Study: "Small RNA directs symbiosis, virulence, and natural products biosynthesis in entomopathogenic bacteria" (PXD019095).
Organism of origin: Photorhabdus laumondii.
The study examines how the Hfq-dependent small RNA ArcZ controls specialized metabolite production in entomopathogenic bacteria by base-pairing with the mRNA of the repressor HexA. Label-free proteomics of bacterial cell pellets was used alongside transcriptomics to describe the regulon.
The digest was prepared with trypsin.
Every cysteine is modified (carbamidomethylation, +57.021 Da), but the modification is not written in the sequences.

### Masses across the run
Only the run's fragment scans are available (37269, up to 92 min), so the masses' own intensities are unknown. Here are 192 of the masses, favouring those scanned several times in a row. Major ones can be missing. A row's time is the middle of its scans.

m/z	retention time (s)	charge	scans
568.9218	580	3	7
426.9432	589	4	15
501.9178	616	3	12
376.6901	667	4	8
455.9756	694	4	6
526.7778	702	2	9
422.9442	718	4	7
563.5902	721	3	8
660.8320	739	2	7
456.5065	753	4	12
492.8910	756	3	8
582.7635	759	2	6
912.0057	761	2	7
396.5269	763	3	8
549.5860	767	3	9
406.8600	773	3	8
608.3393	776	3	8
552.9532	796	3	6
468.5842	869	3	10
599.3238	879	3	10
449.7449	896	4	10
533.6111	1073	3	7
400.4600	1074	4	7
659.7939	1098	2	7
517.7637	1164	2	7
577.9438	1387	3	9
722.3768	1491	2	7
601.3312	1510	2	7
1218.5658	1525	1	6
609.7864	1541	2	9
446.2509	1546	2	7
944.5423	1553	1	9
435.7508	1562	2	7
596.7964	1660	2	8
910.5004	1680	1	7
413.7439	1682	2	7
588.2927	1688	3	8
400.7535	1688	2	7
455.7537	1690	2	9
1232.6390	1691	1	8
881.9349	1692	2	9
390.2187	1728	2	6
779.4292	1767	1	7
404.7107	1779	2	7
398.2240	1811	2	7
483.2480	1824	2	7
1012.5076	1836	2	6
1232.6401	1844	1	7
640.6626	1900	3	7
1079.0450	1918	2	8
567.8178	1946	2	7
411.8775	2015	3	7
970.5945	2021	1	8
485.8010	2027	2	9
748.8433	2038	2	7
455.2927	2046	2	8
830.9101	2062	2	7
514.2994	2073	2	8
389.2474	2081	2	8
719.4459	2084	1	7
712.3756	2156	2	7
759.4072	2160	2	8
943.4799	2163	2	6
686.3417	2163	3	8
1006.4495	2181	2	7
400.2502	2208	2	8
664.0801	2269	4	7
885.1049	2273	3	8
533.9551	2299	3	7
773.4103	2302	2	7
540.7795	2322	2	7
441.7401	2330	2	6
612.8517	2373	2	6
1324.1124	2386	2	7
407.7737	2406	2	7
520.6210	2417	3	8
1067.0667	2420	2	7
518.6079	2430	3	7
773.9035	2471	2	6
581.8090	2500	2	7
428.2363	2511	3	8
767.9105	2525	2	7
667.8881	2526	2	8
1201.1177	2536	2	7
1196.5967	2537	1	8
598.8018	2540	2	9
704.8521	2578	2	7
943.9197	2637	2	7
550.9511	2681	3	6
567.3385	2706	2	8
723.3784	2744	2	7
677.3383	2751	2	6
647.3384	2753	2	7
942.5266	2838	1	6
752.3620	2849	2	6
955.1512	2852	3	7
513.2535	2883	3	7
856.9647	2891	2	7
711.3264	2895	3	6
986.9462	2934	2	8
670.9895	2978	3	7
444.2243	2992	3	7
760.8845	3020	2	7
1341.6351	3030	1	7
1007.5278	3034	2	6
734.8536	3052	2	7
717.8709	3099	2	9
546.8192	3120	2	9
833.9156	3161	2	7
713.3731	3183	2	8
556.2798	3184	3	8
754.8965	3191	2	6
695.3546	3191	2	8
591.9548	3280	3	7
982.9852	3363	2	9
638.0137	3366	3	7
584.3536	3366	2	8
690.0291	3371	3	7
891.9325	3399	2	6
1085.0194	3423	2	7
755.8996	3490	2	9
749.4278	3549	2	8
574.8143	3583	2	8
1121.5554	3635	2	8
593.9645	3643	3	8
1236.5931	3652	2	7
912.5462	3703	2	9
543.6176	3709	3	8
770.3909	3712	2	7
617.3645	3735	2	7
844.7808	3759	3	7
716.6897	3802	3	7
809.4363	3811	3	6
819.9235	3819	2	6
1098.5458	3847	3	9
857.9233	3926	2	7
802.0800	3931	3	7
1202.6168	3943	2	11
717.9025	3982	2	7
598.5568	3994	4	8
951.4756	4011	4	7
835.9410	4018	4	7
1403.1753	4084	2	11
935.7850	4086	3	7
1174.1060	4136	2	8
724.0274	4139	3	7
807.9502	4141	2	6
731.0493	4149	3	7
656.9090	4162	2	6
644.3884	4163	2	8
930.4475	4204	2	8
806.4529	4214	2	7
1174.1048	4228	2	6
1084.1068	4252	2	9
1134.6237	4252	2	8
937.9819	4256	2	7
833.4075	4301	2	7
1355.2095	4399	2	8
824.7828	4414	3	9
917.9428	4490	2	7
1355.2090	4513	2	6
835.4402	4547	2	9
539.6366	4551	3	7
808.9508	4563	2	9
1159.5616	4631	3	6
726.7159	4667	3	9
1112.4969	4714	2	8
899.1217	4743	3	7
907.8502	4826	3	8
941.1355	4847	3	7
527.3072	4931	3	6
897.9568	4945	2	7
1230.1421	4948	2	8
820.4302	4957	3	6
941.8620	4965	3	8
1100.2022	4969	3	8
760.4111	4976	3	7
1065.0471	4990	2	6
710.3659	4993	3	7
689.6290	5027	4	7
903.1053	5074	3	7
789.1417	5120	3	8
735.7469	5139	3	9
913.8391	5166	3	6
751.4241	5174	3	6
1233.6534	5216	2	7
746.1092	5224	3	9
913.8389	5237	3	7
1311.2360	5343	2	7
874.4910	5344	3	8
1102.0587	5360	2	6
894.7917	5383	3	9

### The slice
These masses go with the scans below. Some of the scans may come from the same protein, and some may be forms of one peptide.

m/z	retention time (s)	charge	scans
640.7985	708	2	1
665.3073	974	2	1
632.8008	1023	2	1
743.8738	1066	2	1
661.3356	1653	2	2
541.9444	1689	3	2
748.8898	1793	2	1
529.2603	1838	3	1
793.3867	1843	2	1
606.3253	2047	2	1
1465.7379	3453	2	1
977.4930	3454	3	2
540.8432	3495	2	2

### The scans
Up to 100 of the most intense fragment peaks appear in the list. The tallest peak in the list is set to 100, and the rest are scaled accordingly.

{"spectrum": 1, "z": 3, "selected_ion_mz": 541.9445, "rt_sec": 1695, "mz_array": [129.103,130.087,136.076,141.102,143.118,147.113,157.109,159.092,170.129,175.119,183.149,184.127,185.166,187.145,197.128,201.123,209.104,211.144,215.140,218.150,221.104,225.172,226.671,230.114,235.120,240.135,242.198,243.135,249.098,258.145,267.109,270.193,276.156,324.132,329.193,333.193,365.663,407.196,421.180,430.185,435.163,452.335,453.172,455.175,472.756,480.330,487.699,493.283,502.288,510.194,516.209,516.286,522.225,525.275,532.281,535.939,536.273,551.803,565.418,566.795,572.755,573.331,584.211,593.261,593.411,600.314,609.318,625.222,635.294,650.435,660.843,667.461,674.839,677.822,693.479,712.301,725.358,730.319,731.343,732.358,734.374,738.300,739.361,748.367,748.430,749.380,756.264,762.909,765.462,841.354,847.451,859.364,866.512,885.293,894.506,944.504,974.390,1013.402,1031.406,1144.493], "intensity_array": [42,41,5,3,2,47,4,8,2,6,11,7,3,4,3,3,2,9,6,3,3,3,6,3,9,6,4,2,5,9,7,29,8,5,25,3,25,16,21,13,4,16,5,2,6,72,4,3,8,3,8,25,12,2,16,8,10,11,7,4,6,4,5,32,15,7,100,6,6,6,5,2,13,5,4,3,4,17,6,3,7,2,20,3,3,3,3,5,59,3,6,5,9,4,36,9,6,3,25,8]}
Identified fragments: 609.318 (b11²⁺) | 480.330 (b4) | 765.462 (b7) | 147.113 (y1) | 129.103 (y1-H2O) | 130.087 (y1-NH3) | 894.506 (b8) | 593.261 (y5) | 270.193 (b2) | 516.286 (b9²⁺) | 365.663 (y6²⁺) | 1031.406 (y9) | 421.180 (y7-H2O²⁺) | 739.361 (b13²⁺) | 730.319 (y6) | 407.196 (y3) | 452.335 (a4) | 593.411 (b5) | 674.839 (b12²⁺) | 430.185 (y7²⁺) | 522.225 (y4) | 551.803 (b10²⁺) | 183.149 (int IP-CO) | 536.273 (parent-NH3³⁺) | 211.144 (int IP) | 258.145 (y2-H2O) | 866.512 (a8) | 516.209 (y9²⁺) | 1144.493 (y10) | 535.939 (parent-H2O³⁺) | 276.156 (y2) | 184.127 (b3²⁺) | 600.314 (b11-H2O²⁺) | 267.109 (int EH) | 565.418 (a5) | 650.435 (b6) | 974.390 (y8) | 175.119 (b3-H2O²⁺) | 572.755 (y10²⁺) | 249.098 (int EH-H2O) | 324.132 (int HAD) | 453.172 (int DEHA) | 677.822 (y12²⁺) | 859.364 (y7) | 725.358 (y13-H2O²⁺) | 242.198 (a2) | 487.699 (y8²⁺) | 1013.402 (y9-H2O) | 841.354 (y7-H2O) | 748.430 (b7-NH3) | 455.175 (int HADM) | 209.104 (int HA)
Leading candidate: RIPIIGDEHADMEK (confidence 0.99)
Protein: Valine--tRNA ligase (valS, Q7MZ25)

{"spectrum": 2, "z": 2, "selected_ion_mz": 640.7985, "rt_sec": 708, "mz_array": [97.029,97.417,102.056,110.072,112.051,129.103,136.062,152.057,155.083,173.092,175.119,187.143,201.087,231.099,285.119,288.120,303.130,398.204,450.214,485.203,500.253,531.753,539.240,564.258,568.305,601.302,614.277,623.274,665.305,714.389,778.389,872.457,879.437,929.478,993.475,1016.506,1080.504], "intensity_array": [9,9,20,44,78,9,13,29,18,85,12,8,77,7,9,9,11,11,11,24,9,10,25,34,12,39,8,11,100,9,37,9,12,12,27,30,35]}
Identified fragments: 665.305 (y5) | 173.092 (a2) | 201.087 (b2) | 601.302 (y5-CH4SO) | 778.389 (y6) | 1080.504 (y10) | 564.258 (y4) | 1016.506 (y10-CH4SO) | 993.475 (y9) | 485.203 (b6-H2O) | 102.056 (immonium E) | 175.119 (y1) | 929.478 (y9-CH4SO) | 879.437 (y7) | 450.214 (y3) | 303.130 (int SGGT) | 531.753 (y10-H2O²⁺) | 872.457 (y8-CH4SO) | 500.253 (y4-CH4SO) | 288.120 (b3) | 714.389 (y6-CH4SO)
Leading candidate: AESGGTITNQM(+15.99)R (confidence 0.99)
Protein: Valine--tRNA ligase (valS, Q7MZ25)

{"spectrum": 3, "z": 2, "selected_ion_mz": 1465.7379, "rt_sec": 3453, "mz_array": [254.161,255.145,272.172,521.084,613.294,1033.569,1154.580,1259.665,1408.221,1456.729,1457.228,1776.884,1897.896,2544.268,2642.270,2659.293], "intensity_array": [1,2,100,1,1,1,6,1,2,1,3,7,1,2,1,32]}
Identified fragments: 272.172 (y2) | 2659.293 (b25) | 1776.884 (b16) | 1154.580 (y11) | 1457.228 (parent-NH3²⁺) | 1408.221 (y26²⁺) | 255.145 (y2-NH3) | 2544.268 (b24) | 2642.270 (b25-NH3) | 1259.665 (b11) | 1456.729 (parent-H2O²⁺) | 613.294 (y5) | 254.161 (y2-H2O) | 1033.569 (b9) | 1897.896 (y18)
Leading candidate: DYLIVATTRPETMLGDTGVAVNPEDPR (confidence 0.90)
Protein: Valine--tRNA ligase (valS, Q7MZ25)

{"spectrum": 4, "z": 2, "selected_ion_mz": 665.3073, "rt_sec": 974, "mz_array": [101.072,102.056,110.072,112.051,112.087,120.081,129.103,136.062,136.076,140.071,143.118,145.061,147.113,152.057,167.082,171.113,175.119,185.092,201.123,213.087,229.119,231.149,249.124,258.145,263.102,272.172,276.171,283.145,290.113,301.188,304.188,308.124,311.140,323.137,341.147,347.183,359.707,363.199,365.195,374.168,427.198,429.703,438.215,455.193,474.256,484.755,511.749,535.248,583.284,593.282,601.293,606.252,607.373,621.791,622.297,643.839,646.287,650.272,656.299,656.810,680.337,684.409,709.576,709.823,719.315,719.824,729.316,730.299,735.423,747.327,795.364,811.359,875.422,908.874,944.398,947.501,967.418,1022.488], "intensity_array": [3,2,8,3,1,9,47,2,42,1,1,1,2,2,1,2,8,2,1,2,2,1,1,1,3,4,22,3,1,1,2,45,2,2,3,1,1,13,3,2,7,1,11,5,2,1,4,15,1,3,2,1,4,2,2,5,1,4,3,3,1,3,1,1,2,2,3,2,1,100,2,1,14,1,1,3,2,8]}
Identified fragments: 747.327 (y7) | 308.124 (b3) | 136.076 (immonium Y) | 276.171 (int FK) | 535.248 (y5) | 875.422 (y8) | 363.199 (y3) | 438.215 (y8²⁺) | 120.081 (immonium F) | 1022.488 (y9) | 175.119 (y1) | 427.198 (a4) | 455.193 (b4) | 650.272 (y6) | 511.749 (y9²⁺) | 656.810 (parent-H2O²⁺ 13C) | 656.299 (parent-H2O²⁺) | 283.145 (int YF-CO) | 593.282 (y10²⁺) | 729.316 (y7-H2O) | 622.297 (y11²⁺ 13C) | 730.299 (y7-NH3) | 213.087 (int PN(+0.98)) | 967.418 (b9) | 374.168 (y7²⁺) | 621.791 (y11²⁺) | 795.364 (b7) | 185.092 (int PN(+0.98)-CO) | 311.140 (int YF) | 583.284 (b5) | 290.113 (b3-H2O) | 429.703 (y8-NH3²⁺) | 680.337 (b6) | 112.087 (immonium R-NH3) | 145.061 (b2)
Leading candidate: SGYFKPN(+0.98)GDTSR (confidence 0.99)
Protein: Valine--tRNA ligase (valS, Q7MZ25)

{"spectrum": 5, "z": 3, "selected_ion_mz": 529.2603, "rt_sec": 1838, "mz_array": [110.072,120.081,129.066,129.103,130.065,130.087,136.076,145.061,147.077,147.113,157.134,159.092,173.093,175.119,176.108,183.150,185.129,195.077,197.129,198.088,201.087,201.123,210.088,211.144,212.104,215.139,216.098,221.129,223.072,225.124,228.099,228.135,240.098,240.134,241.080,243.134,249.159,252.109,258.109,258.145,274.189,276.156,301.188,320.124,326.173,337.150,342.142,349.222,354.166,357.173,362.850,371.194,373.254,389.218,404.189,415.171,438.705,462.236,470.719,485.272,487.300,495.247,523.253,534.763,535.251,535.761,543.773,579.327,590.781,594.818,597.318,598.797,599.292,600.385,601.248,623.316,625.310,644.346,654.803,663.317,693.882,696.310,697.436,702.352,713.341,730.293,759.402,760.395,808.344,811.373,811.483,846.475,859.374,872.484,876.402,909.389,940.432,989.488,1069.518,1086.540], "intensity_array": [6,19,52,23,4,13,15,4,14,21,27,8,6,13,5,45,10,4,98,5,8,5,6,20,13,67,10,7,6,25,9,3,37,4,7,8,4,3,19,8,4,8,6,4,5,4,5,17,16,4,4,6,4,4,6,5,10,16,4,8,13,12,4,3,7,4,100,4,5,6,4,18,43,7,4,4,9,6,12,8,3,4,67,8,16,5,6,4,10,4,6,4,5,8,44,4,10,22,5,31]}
Identified fragments: 543.773 (y8²⁺) | 215.139 (a2) | 183.150 (int PL-CO) | 876.402 (y6) | 599.292 (y4) | 240.098 (int EQ-H2O) | 1086.540 (y8) | 225.124 (b2-H2O) | 129.103 (y1-H2O) | 989.488 (y7) | 147.113 (y1) | 211.144 (int PL) | 258.109 (int EQ) | 598.797 (y9-H2O²⁺) | 713.341 (y5) | 462.236 (y3) | 354.166 (b3-H2O) | 136.076 (immonium Y) | 130.087 (y1-NH3) | 495.247 (y7²⁺) | 438.705 (y6²⁺) | 625.310 (int PLYNH) | 243.134 (b2) | 276.156 (y2) | 258.145 (y2-H2O) | 663.317 (y10-H2O²⁺) | 159.092 (immonium W) | 371.194 (int IEQ) | 110.072 (immonium H) | 859.374 (y6-NH3) | 415.171 (int YNH) | 1069.518 (y8-NH3) | 523.253 (parent-H2O³⁺) | 357.173 (y5²⁺) | 696.310 (y5-NH3) | 601.248 (int YNHW) | 252.109 (int NH) | 534.763 (y8-H2O²⁺)
Leading candidate: EIEQPLYNHWEK (confidence 0.99)
Protein: Valine--tRNA ligase (valS, Q7MZ25)

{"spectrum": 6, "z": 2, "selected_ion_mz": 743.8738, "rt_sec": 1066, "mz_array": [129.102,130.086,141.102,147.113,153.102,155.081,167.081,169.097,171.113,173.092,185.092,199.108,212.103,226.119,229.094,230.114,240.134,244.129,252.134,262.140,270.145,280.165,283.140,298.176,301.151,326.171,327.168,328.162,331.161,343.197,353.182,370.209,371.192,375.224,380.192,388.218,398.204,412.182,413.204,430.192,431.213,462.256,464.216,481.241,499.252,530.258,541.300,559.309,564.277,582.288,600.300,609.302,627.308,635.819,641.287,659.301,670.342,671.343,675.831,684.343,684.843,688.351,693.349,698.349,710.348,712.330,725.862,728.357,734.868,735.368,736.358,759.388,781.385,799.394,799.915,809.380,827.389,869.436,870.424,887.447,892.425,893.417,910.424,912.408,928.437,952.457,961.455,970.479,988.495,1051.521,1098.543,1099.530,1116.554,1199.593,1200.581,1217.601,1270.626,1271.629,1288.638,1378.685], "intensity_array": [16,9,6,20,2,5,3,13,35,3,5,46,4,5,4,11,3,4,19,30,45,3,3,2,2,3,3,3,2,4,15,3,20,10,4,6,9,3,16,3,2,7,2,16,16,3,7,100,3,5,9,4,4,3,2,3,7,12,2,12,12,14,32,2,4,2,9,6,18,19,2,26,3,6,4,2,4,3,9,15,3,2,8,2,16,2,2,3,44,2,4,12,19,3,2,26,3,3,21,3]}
Identified fragments: 559.309 (y5) | 199.108 (b2) | 270.145 (b3) | 988.495 (y9) | 171.113 (a2) | 693.349 (y13²⁺) | 262.140 (y2) | 1217.601 (y11) | 759.388 (y7) | 1288.638 (y12) | 147.113 (y1) | 371.192 (b4) | 735.368 (parent-H2O²⁺ 13C) | 252.134 (b3-H2O) | 1116.554 (y10) | 734.868 (parent-H2O²⁺) | 413.204 (int PSLD) | 499.252 (b5) | 129.102 (y1-H2O) | 481.241 (b5-H2O) | 928.437 (b9) | 887.447 (y8) | 353.182 (b4-H2O) | 688.351 (y6) | 169.097 (int PA) | 684.343 (y13-H2O²⁺) | 684.843 (y13-H2O²⁺ 13C) | 1099.530 (y10-NH3) | 230.114 (int TQ) | 375.224 (y3) | 600.300 (b6) | 130.086 (y1-NH3) | 870.424 (y8-NH3) | 398.204 (int PATQ) | 910.424 (b9-H2O) | 670.342 (y6-H2O) | 541.300 (y5-H2O) | 462.256 (y4) | 799.394 (b8) | 728.357 (b7) | 141.102 (int PA-CO) | 582.288 (b6-H2O) | 155.081 (int AT-H2O) | 185.092 (int PS) | 710.348 (b7-H2O) | 627.308 (int PATQTQ) | 244.129 (y2-H2O) | 343.197 (a4) | 212.103 (int TQ-H2O) | 609.302 (y11²⁺) | 1098.543 (y10-H2O) | 869.436 (y8-H2O) | 283.140 (int ATQ-H2O) | 781.385 (b8-H2O) | 173.092 (int AT) | 1199.593 (y11-H2O) | 167.081 (int PS-H2O) | 1271.629 (y12-H2O 13C) | 970.479 (y9-H2O) | 635.819 (y12-H2O²⁺) | 1270.626 (y12-H2O) | 430.192 (int TQAE) | 280.165 (int PSL-H2O) | 331.161 (int TQT) | 301.151 (int ATQ) | 1200.581 (y11-NH3) | 298.176 (int PSL)
Leading candidate: TPATQTQAEPSLDK (confidence 0.99)
Protein: Valine--tRNA ligase (valS, Q7MZ25)

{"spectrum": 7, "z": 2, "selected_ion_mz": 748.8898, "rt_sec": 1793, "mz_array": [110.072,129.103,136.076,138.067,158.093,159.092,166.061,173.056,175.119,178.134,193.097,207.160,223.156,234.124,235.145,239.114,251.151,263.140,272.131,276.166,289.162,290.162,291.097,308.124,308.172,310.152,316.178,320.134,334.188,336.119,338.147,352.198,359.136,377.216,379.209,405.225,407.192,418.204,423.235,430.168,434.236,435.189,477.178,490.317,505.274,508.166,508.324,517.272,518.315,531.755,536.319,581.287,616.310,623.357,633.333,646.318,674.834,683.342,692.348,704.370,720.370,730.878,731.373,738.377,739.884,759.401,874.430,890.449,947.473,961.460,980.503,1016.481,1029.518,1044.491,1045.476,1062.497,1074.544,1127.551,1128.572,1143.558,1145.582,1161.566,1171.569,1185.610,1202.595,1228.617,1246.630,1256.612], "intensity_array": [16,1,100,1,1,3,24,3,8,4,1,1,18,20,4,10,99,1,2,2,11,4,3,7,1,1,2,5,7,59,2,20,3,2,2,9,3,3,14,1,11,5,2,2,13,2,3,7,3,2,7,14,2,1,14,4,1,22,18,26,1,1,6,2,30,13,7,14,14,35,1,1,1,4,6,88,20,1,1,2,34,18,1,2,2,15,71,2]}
Identified fragments: 251.151 (b2) | 1246.630 (y11) | 961.460 (y8) | 1145.582 (y10) | 739.884 (parent-H2O²⁺) | 683.342 (y12-H2O²⁺) | 1074.544 (y9) | 352.198 (b3) | 223.156 (a2) | 692.348 (y12²⁺) | 110.072 (immonium H) | 1228.617 (y11-H2O) | 423.235 (b4) | 759.401 (y6) | 289.162 (y2) | 239.114 (int HT) | 405.225 (b4-H2O) | 175.119 (y1) | 874.430 (y7) | 536.319 (b5) | 334.188 (b3-H2O) | 517.272 (y4) | 290.162 (y2 13C) | 646.318 (y5) | 508.324 (a5) | 518.315 (b5-H2O) | 418.204 (y3) | 738.377 (b7) | 980.503 (b9) | 720.370 (b7-H2O) | 158.093 (y1-NH3) | 623.357 (b6) | 310.152 (int HTA)
Leading candidate: LHTAISDLEVENR (confidence 0.99)
Protein: Valine--tRNA ligase (valS, Q7MZ25)
Probably co-isolated: DGYVDGWAQAGTTR, charge 2, m/z 748.84; its peaks: 173.056 (b2) | 276.166 (y2) | 336.119 (b3) | 377.216 (y3) | 434.236 (y4) | 435.189 (b4) | 505.274 (y5) | 633.333 (y6) | 704.370 (y7) | 890.449 (y8) | 947.473 (y9) | 1062.497 (y10) | 1161.566 (y11)

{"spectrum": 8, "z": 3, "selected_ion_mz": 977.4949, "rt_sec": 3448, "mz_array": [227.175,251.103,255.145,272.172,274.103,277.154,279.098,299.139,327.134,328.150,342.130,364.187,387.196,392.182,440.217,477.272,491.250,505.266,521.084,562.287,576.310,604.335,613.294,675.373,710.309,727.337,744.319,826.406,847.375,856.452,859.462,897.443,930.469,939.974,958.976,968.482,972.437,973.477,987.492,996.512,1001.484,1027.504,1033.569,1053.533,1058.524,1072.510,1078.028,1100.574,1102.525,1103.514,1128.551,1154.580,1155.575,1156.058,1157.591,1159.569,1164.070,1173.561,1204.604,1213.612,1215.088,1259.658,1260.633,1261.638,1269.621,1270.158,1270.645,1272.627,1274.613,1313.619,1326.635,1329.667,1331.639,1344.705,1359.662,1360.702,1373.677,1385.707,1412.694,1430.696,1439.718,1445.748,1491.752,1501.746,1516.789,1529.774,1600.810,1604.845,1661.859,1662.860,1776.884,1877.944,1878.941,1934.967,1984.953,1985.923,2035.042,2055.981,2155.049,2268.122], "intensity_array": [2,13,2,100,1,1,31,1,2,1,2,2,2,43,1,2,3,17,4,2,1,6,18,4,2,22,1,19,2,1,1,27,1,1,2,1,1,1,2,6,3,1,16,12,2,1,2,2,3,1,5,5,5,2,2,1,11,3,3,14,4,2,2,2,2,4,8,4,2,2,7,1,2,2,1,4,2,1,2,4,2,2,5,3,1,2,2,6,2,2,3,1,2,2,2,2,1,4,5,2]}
Same neutral mass as scan 3, at another charge and at about the same time. Recurring here: that scan's b9, b11, b16, y2, y5 and y11.
Identified fragments: 272.172 (y2) | 392.182 (b3) | 279.098 (b2) | 897.443 (y8) | 727.337 (y6) | 826.406 (y7) | 613.294 (y5) | 505.266 (b4) | 1033.569 (b9) | 1213.612 (y23²⁺) | 251.103 (a2) | 1053.533 (y10) | 1164.070 (y22²⁺) | 1326.635 (y13) | 604.335 (b5) | 1604.845 (b14) | 996.512 (y9) | 1155.575 (y11 13C) | 1128.551 (y21²⁺) | 1154.580 (y11) | 1491.752 (b13) | 2155.049 (y20) | 1272.627 (b24²⁺) | 1360.702 (b12) | 675.373 (b6) | 1776.884 (b16) | 1204.604 (y23-H2O²⁺) | 1662.860 (b15 13C) | 1261.638 (y24-NH3²⁺) | 1259.658 (b11) | 1078.028 (y20²⁺) | 227.175 (int LI) | 1661.859 (b15) | 342.130 (int PED) | 255.145 (y2-NH3) | 477.272 (a4) | 387.196 (y3) | 1934.967 (b18) | 710.309 (y6-NH3) | 958.976 (b18-H2O²⁺) | 1439.718 (y14) | 1878.941 (b17 13C) | 930.469 (b17-H2O²⁺) | 274.103 (int GDT) | 277.154 (int YL) | 328.150 (int PET) | 859.462 (b8-H2O) | 1027.504 (y19²⁺) | 440.217 (y8-H2O²⁺) | 1877.944 (b17)
Leading candidate: DYLIVATTRPETMLGDTGVAVNPEDPR (confidence 0.99)
Protein: Valine--tRNA ligase (valS, Q7MZ25)

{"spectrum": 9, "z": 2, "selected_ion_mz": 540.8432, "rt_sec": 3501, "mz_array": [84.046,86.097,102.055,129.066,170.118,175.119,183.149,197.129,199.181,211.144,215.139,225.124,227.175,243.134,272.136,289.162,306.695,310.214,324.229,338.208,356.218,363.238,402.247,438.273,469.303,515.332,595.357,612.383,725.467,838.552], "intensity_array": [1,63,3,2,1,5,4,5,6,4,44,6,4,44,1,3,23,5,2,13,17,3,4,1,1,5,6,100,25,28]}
Identified fragments: 612.383 (y5) | 86.097 (immonium L/I) | 243.134 (b2) | 215.139 (a2) | 838.552 (y7) | 725.467 (y6) | 306.695 (y5²⁺) | 356.218 (b3) | 338.208 (b3-H2O) | 199.181 (int II-CO) | 595.357 (y5-NH3) | 225.124 (b2-H2O) | 175.119 (y1) | 515.332 (y4) | 402.247 (y3) | 227.175 (int II) | 211.144 (int LP) | 183.149 (int LP-CO) | 289.162 (y2) | 102.055 (a1) | 363.238 (y6²⁺) | 324.229 (int ILP) | 272.136 (y2-NH3) | 438.273 (int PLIN) | 84.046 (immonium E-H2O) | 469.303 (b4)
Leading candidate: EIILPLINR (confidence 0.99)
Protein: Valine--tRNA ligase (valS, Q7MZ25)

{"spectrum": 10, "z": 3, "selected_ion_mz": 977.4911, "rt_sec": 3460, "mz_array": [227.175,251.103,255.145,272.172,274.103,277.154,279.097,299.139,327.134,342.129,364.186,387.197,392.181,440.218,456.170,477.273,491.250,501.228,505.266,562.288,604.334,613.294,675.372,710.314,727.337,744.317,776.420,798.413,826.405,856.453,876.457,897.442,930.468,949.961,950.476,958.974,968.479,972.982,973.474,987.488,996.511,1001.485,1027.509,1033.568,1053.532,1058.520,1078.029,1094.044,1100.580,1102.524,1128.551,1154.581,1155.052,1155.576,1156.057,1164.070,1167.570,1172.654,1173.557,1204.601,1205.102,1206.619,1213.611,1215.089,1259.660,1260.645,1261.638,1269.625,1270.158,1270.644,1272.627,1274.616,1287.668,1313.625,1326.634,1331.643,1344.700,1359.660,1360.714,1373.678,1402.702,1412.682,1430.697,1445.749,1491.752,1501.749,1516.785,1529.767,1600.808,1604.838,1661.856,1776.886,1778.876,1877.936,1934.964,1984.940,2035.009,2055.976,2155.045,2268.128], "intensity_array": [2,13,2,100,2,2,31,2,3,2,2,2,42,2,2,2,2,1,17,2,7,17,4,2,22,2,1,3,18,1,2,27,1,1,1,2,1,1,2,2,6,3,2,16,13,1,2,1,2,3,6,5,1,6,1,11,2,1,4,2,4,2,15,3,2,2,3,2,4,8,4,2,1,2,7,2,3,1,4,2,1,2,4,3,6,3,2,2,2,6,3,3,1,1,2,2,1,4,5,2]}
The same neutral mass as scan 3, at another charge and at about the same time. Recurring here: scan 3's b9, b11, b16, y2, y5 and y11.
Identified fragments: 272.172 (y2) | 392.181 (b3) | 279.097 (b2) | 897.442 (y8) | 727.337 (y6) | 826.405 (y7) | 613.294 (y5) | 505.266 (b4) | 1033.568 (b9) | 1213.611 (y23²⁺) | 251.103 (a2) | 1053.532 (y10) | 1164.070 (y22²⁺) | 1326.634 (y13) | 604.334 (b5) | 1491.752 (b13) | 1604.838 (b14) | 996.511 (y9) | 1155.576 (y11 13C) | 1128.551 (y21²⁺) | 2155.045 (y20) | 1154.581 (y11) | 1360.714 (b12) | 1272.627 (b24²⁺) | 675.372 (b6) | 1205.102 (y23-H2O²⁺ 13C) | 1776.886 (b16) | 1661.856 (b15) | 1261.638 (y24-NH3²⁺) | 1259.660 (b11) | 1204.601 (y23-H2O²⁺) | 1078.029 (y20²⁺) | 1934.964 (b18) | 255.145 (y2-NH3) | 387.197 (y3) | 958.974 (b18-H2O²⁺) | 1260.645 (b11 13C) | 342.129 (int PED) | 477.273 (a4) | 1027.509 (y19²⁺) | 227.175 (int LI) | 277.154 (int YL) | 440.218 (y8-H2O²⁺) | 274.103 (int GDT) | 710.314 (y6-NH3) | 456.170 (int NPED) | 776.420 (b7) | 1877.936 (b17) | 930.468 (b17-H2O²⁺)
Leading candidate: DYLIVATTRPETMLGDTGVAVNPEDPR (confidence 0.99)
Protein: Valine--tRNA ligase (valS, Q7MZ25)

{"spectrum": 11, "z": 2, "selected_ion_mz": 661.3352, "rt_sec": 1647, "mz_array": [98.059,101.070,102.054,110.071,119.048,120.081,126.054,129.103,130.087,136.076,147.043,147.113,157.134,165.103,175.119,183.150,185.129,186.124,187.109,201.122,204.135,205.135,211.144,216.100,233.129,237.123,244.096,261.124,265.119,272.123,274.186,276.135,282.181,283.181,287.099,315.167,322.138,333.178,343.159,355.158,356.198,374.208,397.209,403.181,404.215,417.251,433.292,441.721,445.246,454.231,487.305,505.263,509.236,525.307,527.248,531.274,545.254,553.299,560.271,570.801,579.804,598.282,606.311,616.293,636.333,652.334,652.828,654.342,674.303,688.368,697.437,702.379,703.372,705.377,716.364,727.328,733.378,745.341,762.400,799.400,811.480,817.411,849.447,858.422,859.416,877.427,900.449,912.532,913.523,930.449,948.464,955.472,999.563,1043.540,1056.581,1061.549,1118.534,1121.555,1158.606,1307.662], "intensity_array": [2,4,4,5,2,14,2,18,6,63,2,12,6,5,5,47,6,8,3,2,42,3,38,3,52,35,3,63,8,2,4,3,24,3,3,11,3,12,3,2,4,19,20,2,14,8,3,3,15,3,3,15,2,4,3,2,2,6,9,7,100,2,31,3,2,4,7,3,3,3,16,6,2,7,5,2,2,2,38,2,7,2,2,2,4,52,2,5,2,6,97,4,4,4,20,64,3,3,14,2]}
Identified fragments: 579.804 (y12²⁺) | 948.464 (y10) | 1061.549 (y11) | 136.076 (immonium Y) | 261.124 (b2) | 877.427 (y9) | 233.129 (a2) | 183.150 (int PL-CO) | 204.135 (y2) | 211.144 (int PL) | 762.400 (y8) | 606.311 (y6) | 282.181 (int PLA) | 397.209 (int PLAD) | 374.208 (b3) | 129.103 (y1-H2O) | 445.246 (b4) | 505.263 (y5) | 1158.606 (y12) | 404.215 (y4) | 333.178 (y3) | 147.113 (y1) | 315.167 (y3-H2O) | 560.271 (b5) | 417.251 (a4) | 186.124 (y2-H2O) | 570.801 (y12-H2O²⁺) | 652.828 (parent-NH3²⁺) | 705.377 (y7) | 130.087 (y1-NH3) | 553.299 (int PLADGV) | 157.134 (int LA-CO) | 185.129 (int LA) | 930.449 (y10-H2O) | 716.364 (b7) | 652.334 (parent-H2O²⁺) | 859.416 (y9-H2O) | 356.198 (b3-H2O) | 102.054 (immonium E) | 1043.540 (y11-H2O) | 688.368 (a7) | 454.231 (int PLADG) | 1118.534 (b11) | 187.109 (y2-NH3) | 244.096 (int ADG) | 343.159 (int ADGV) | 283.181 (int PLA 13C) | 205.135 (y2 13C) | 403.181 (int TTAE) | 531.274 (y11²⁺) | 799.400 (b8-H2O) | 817.411 (b8) | 900.449 (b9-H2O) | 201.122 (int VT) | 272.123 (int DGV)
Leading candidate: YPLADGVTTAEGK (confidence 0.99)
Protein: Valine--tRNA ligase (valS, Q7MZ25)

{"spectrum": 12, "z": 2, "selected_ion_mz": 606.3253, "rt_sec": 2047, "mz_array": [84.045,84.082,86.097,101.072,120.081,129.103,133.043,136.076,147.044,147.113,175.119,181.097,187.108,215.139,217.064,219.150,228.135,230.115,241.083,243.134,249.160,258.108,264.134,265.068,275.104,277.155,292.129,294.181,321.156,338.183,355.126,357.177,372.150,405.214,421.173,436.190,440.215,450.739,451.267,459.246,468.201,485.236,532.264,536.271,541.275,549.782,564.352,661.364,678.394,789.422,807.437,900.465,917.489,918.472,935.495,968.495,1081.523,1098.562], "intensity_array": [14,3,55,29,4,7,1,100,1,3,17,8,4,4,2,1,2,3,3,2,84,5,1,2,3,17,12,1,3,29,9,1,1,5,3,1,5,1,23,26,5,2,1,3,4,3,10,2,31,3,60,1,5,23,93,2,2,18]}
Identified fragments: 136.076 (immonium Y) | 935.495 (y7) | 249.160 (a2) | 807.437 (y6) | 86.097 (immonium L/I) | 678.394 (y5) | 338.183 (y2) | 101.072 (immonium Q) | 459.246 (y7-H2O²⁺) | 918.472 (y7-NH3) | 451.267 (y3) | 1098.562 (y8) | 277.155 (b2) | 175.119 (y1) | 84.045 (immonium E-H2O) | 292.129 (int YQ) | 564.352 (y4) | 917.489 (y7-H2O) | 405.214 (b3) | 258.108 (int QE) | 541.275 (y8-NH3²⁺) | 321.156 (y2-NH3) | 789.422 (y6-H2O) | 230.115 (int QE-CO) | 549.782 (y8²⁺) | 421.173 (int YQE) | 485.236 (int QENL) | 661.364 (y5-NH3) | 228.135 (int NL) | 1081.523 (y8-NH3) | 357.177 (int ENL) | 372.150 (int QEN) | 264.134 (int YQ-CO)
Leading candidate: LYQENLIYR (confidence 0.99)
Protein: Valine--tRNA ligase (valS, Q7MZ25)

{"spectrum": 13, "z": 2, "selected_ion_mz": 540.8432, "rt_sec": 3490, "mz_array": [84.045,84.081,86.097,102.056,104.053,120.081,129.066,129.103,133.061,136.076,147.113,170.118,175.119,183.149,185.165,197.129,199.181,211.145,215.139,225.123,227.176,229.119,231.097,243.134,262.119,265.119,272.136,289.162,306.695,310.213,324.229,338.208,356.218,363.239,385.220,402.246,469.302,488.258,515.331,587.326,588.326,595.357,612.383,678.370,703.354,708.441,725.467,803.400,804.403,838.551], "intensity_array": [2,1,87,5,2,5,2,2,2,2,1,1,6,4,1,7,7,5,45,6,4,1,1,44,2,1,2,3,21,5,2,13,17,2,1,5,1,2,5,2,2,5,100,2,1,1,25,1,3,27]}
Same precursor as scan 9 and at about the same time. The peaks in common include scan 9's y2, y3, y4, y5, y5²⁺, y6, y6²⁺ and y7.
Identified fragments: 612.383 (y5) | 86.097 (immonium L/I) | 215.139 (a2) | 243.134 (b2) | 838.551 (y7) | 725.467 (y6) | 306.695 (y5²⁺) | 356.218 (b3) | 338.208 (b3-H2O) | 199.181 (int II-CO) | 225.123 (b2-H2O) | 175.119 (y1) | 402.246 (y3) | 211.145 (int LP) | 515.331 (y4) | 102.056 (a1) | 595.357 (y5-NH3) | 227.176 (int II) | 183.149 (int LP-CO) | 289.162 (y2) | 84.045 (immonium E-H2O) | 363.239 (y6²⁺) | 324.229 (int ILP) | 272.136 (y2-NH3) | 469.302 (b4) | 385.220 (y3-NH3) | 708.441 (y6-NH3)
Leading candidate: EIILPLINR (confidence 0.99)
Protein: Valine--tRNA ligase (valS, Q7MZ25)

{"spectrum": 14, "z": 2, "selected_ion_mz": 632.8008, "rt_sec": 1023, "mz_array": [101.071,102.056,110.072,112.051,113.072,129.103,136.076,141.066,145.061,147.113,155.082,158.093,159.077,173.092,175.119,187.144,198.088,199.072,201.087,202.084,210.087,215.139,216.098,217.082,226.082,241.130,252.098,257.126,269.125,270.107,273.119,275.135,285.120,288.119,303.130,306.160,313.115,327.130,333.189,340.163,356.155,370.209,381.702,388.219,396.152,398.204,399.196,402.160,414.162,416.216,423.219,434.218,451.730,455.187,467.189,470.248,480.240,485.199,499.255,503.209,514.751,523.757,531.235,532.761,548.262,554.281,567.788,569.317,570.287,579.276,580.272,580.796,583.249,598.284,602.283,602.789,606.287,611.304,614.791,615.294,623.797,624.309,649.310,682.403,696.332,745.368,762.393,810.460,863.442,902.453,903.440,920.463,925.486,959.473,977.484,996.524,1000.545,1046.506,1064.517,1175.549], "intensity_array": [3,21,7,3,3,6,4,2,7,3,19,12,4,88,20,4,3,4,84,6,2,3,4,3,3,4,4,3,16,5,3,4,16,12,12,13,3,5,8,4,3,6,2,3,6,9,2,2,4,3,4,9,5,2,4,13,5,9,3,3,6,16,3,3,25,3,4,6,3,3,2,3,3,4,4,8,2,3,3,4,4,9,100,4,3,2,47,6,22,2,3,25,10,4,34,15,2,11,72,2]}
Against scan 2, the neutral mass is about 16.00 Da lighter. Recurring here: scan 2's b2, b3 and y1. Moved by the same mass: scan 2's y3 to 434.218, y4 to 548.262, y5 to 649.310, y6 to 762.393, y7 to 863.442.
Identified fragments: 649.310 (y5) | 173.092 (a2) | 201.087 (b2) | 1064.517 (y10) | 762.393 (y6) | 977.484 (y9) | 548.262 (y4) | 920.463 (y8) | 863.442 (y7) | 102.056 (immonium E) | 175.119 (y1) | 523.757 (y10-H2O²⁺) | 306.160 (y2) | 158.093 (y1-NH3) | 288.119 (b3) | 303.130 (int SGGT) | 1046.506 (y10-H2O) | 434.218 (y3) | 485.199 (b6-H2O) | 145.061 (int SG) | 202.084 (int SGG) | 451.730 (y8-H2O²⁺) | 270.107 (b3-H2O) | 327.130 (b4-H2O) | 480.240 (y9-H2O²⁺) | 216.098 (int TN) | 159.077 (int GT) | 187.144 (int TI-CO) | 199.072 (int ES-H2O) | 598.284 (b7-H2O) | 623.797 (parent-H2O²⁺) | 423.219 (y7-H2O²⁺) | 101.071 (immonium Q) | 217.082 (int ES) | 903.440 (y8-NH3) | 503.209 (b6) | 532.761 (y10²⁺) | 215.139 (int TI) | 198.088 (int TN-H2O) | 531.235 (y4-NH3) | 381.702 (y6²⁺) | 745.368 (y6-NH3) | 902.453 (y8-H2O) | 1175.549 (y11-H2O) | 402.160 (b5) | 141.066 (int GT-H2O)
Leading candidate: AESGGTITNQMR (confidence 0.99)
Protein: Valine--tRNA ligase (valS, Q7MZ25)

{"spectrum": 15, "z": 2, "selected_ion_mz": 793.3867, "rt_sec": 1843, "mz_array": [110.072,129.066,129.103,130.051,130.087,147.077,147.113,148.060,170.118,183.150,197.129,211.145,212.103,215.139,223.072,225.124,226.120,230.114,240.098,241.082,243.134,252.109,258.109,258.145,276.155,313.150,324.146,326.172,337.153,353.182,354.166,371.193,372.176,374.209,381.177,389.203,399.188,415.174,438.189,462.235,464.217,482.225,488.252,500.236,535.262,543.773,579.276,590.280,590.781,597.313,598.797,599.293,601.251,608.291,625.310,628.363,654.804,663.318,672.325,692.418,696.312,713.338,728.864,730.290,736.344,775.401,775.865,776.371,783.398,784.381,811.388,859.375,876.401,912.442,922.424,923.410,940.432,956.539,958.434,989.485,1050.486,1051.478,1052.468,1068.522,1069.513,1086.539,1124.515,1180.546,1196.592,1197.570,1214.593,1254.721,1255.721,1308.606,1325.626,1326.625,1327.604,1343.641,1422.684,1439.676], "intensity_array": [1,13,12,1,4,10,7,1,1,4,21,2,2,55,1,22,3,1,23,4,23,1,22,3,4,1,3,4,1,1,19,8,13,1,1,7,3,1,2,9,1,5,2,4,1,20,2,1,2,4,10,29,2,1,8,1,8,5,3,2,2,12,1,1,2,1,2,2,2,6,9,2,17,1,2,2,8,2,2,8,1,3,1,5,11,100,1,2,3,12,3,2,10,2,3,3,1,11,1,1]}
Same neutral mass as scan 5, in a different charge state and at about the same time. The peaks in common include scan 5's y2, y3, y4, y5, y6, y7, y8 and y8²⁺.
Identified fragments: 1086.539 (y8) | 215.139 (a2) | 599.293 (y4) | 243.134 (b2) | 240.098 (int EQ-H2O) | 258.109 (int EQ) | 225.124 (b2-H2O) | 543.773 (y8²⁺) | 354.166 (b3-H2O) | 876.401 (y6) | 372.176 (b3) | 1197.570 (y9-NH3) | 713.338 (y5) | 129.103 (y1-H2O) | 1069.513 (y8-NH3) | 1343.641 (y10) | 598.797 (y9-H2O²⁺) | 462.235 (y3) | 811.388 (int PLYNHW) | 371.193 (int IEQ) | 625.310 (int PLYNH) | 989.485 (y7) | 147.113 (y1) | 784.381 (parent-H2O²⁺) | 663.318 (y10-H2O²⁺) | 1068.522 (y8-H2O) | 482.225 (b4-H2O) | 276.155 (y2) | 183.150 (int PL-CO) | 500.236 (b4) | 130.087 (y1-NH3) | 1214.593 (y9) | 258.145 (y2-H2O) | 1326.625 (y10-NH3) | 1325.626 (y10-H2O) | 1196.592 (y9-H2O) | 672.325 (y10²⁺) | 226.120 (int QP) | 324.146 (int HW) | 211.145 (int PL) | 488.252 (int PLYN) | 696.312 (y5-NH3) | 859.375 (y6-NH3) | 438.189 (int NHW) | 601.251 (int YNHW) | 579.276 (b5-H2O) | 252.109 (int NH) | 230.114 (int EQ-CO) | 110.072 (immonium H) | 535.262 (y8-NH3²⁺) | 415.174 (int YNH) | 728.864 (y11²⁺) | 374.209 (int PLY) | 353.182 (int IEQ-H2O)
Leading candidate: EIEQPLYNHWEK (confidence 0.99)
Protein: Valine--tRNA ligase (valS, Q7MZ25)

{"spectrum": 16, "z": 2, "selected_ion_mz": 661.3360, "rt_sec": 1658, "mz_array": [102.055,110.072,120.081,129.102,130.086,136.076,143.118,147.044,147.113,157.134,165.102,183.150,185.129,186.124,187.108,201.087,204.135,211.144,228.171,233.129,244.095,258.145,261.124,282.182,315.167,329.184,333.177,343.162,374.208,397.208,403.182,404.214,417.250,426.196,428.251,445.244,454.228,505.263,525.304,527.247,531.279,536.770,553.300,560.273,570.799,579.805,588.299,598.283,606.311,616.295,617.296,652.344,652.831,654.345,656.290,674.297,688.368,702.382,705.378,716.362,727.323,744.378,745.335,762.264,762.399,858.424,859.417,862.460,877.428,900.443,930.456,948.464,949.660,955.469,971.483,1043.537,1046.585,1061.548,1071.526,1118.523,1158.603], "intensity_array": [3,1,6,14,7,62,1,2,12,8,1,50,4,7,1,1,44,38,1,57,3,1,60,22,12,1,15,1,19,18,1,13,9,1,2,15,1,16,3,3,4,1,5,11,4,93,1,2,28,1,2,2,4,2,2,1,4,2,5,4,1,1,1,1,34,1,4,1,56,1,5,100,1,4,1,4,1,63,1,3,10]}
Same precursor as scan 11 and at about the same time. Shared peaks include scan 11's y7, y8, y9, y10, y11, y11²⁺, y12 and y12²⁺.
Identified fragments: 948.464 (y10) | 579.805 (y12²⁺) | 1061.548 (y11) | 136.076 (immonium Y) | 261.124 (b2) | 233.129 (a2) | 877.428 (y9) | 183.150 (int PL-CO) | 204.135 (y2) | 211.144 (int PL) | 762.399 (y8) | 606.311 (y6) | 282.182 (int PLA) | 374.208 (b3) | 397.208 (int PLAD) | 505.263 (y5) | 333.177 (y3) | 445.244 (b4) | 129.102 (y1-H2O) | 404.214 (y4) | 147.113 (y1) | 315.167 (y3-H2O) | 560.273 (b5) | 1158.603 (y12) | 417.250 (a4) | 157.134 (int LA-CO) | 186.124 (y2-H2O) | 130.086 (y1-NH3) | 553.300 (int PLADGV) | 705.378 (y7) | 930.456 (y10-H2O) | 570.799 (y12-H2O²⁺) | 716.362 (b7) | 859.417 (y9-H2O) | 185.129 (int LA) | 1043.537 (y11-H2O) | 688.368 (a7) | 531.279 (y11²⁺) | 102.055 (immonium E) | 244.095 (int ADG) | 617.296 (b6) | 454.228 (int PLADG) | 343.162 (int ADGV) | 187.108 (y2-NH3) | 900.443 (b9-H2O) | 588.299 (y6-H2O) | 971.483 (b10-H2O) | 403.182 (int TTAE) | 258.145 (int GVT) | 201.087 (int AE)
Leading candidate: YPLADGVTTAEGK (confidence 0.99)
Protein: Valine--tRNA ligase (valS, Q7MZ25)

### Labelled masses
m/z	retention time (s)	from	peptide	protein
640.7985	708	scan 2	AESGGTITNQM(+15.99)R	valS
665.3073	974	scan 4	SGYFKPN(+0.98)GDTSR	valS
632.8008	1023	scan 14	AESGGTITNQMR	valS
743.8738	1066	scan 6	TPATQTQAEPSLDK	valS
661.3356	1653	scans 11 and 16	YPLADGVTTAEGK	valS
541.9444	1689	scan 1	RIPIIGDEHADMEK	valS
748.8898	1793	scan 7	LHTAISDLEVENR	valS
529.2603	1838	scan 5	EIEQPLYNHWEK	valS
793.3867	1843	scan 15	EIEQPLYNHWEK	valS
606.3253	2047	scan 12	LYQENLIYR	valS
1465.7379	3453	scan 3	DYLIVATTRPETMLGDTGVAVNPEDPR	valS
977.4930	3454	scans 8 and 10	DYLIVATTRPETMLGDTGVAVNPEDPR	valS
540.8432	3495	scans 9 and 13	EIILPLINR	valS

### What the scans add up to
- Scans 1, 2, 3, 4, 5, 6, 7, 8, 9, 10, 11, 12, 13, 14, 15 and 16: 10 peptides of Valine--tRNA ligase (valS, Q7MZ25). These scans cover residues 4-17, 23-46, 133-144, 174-182, 193-205, 216-255 and 263-285 of its 965 residues.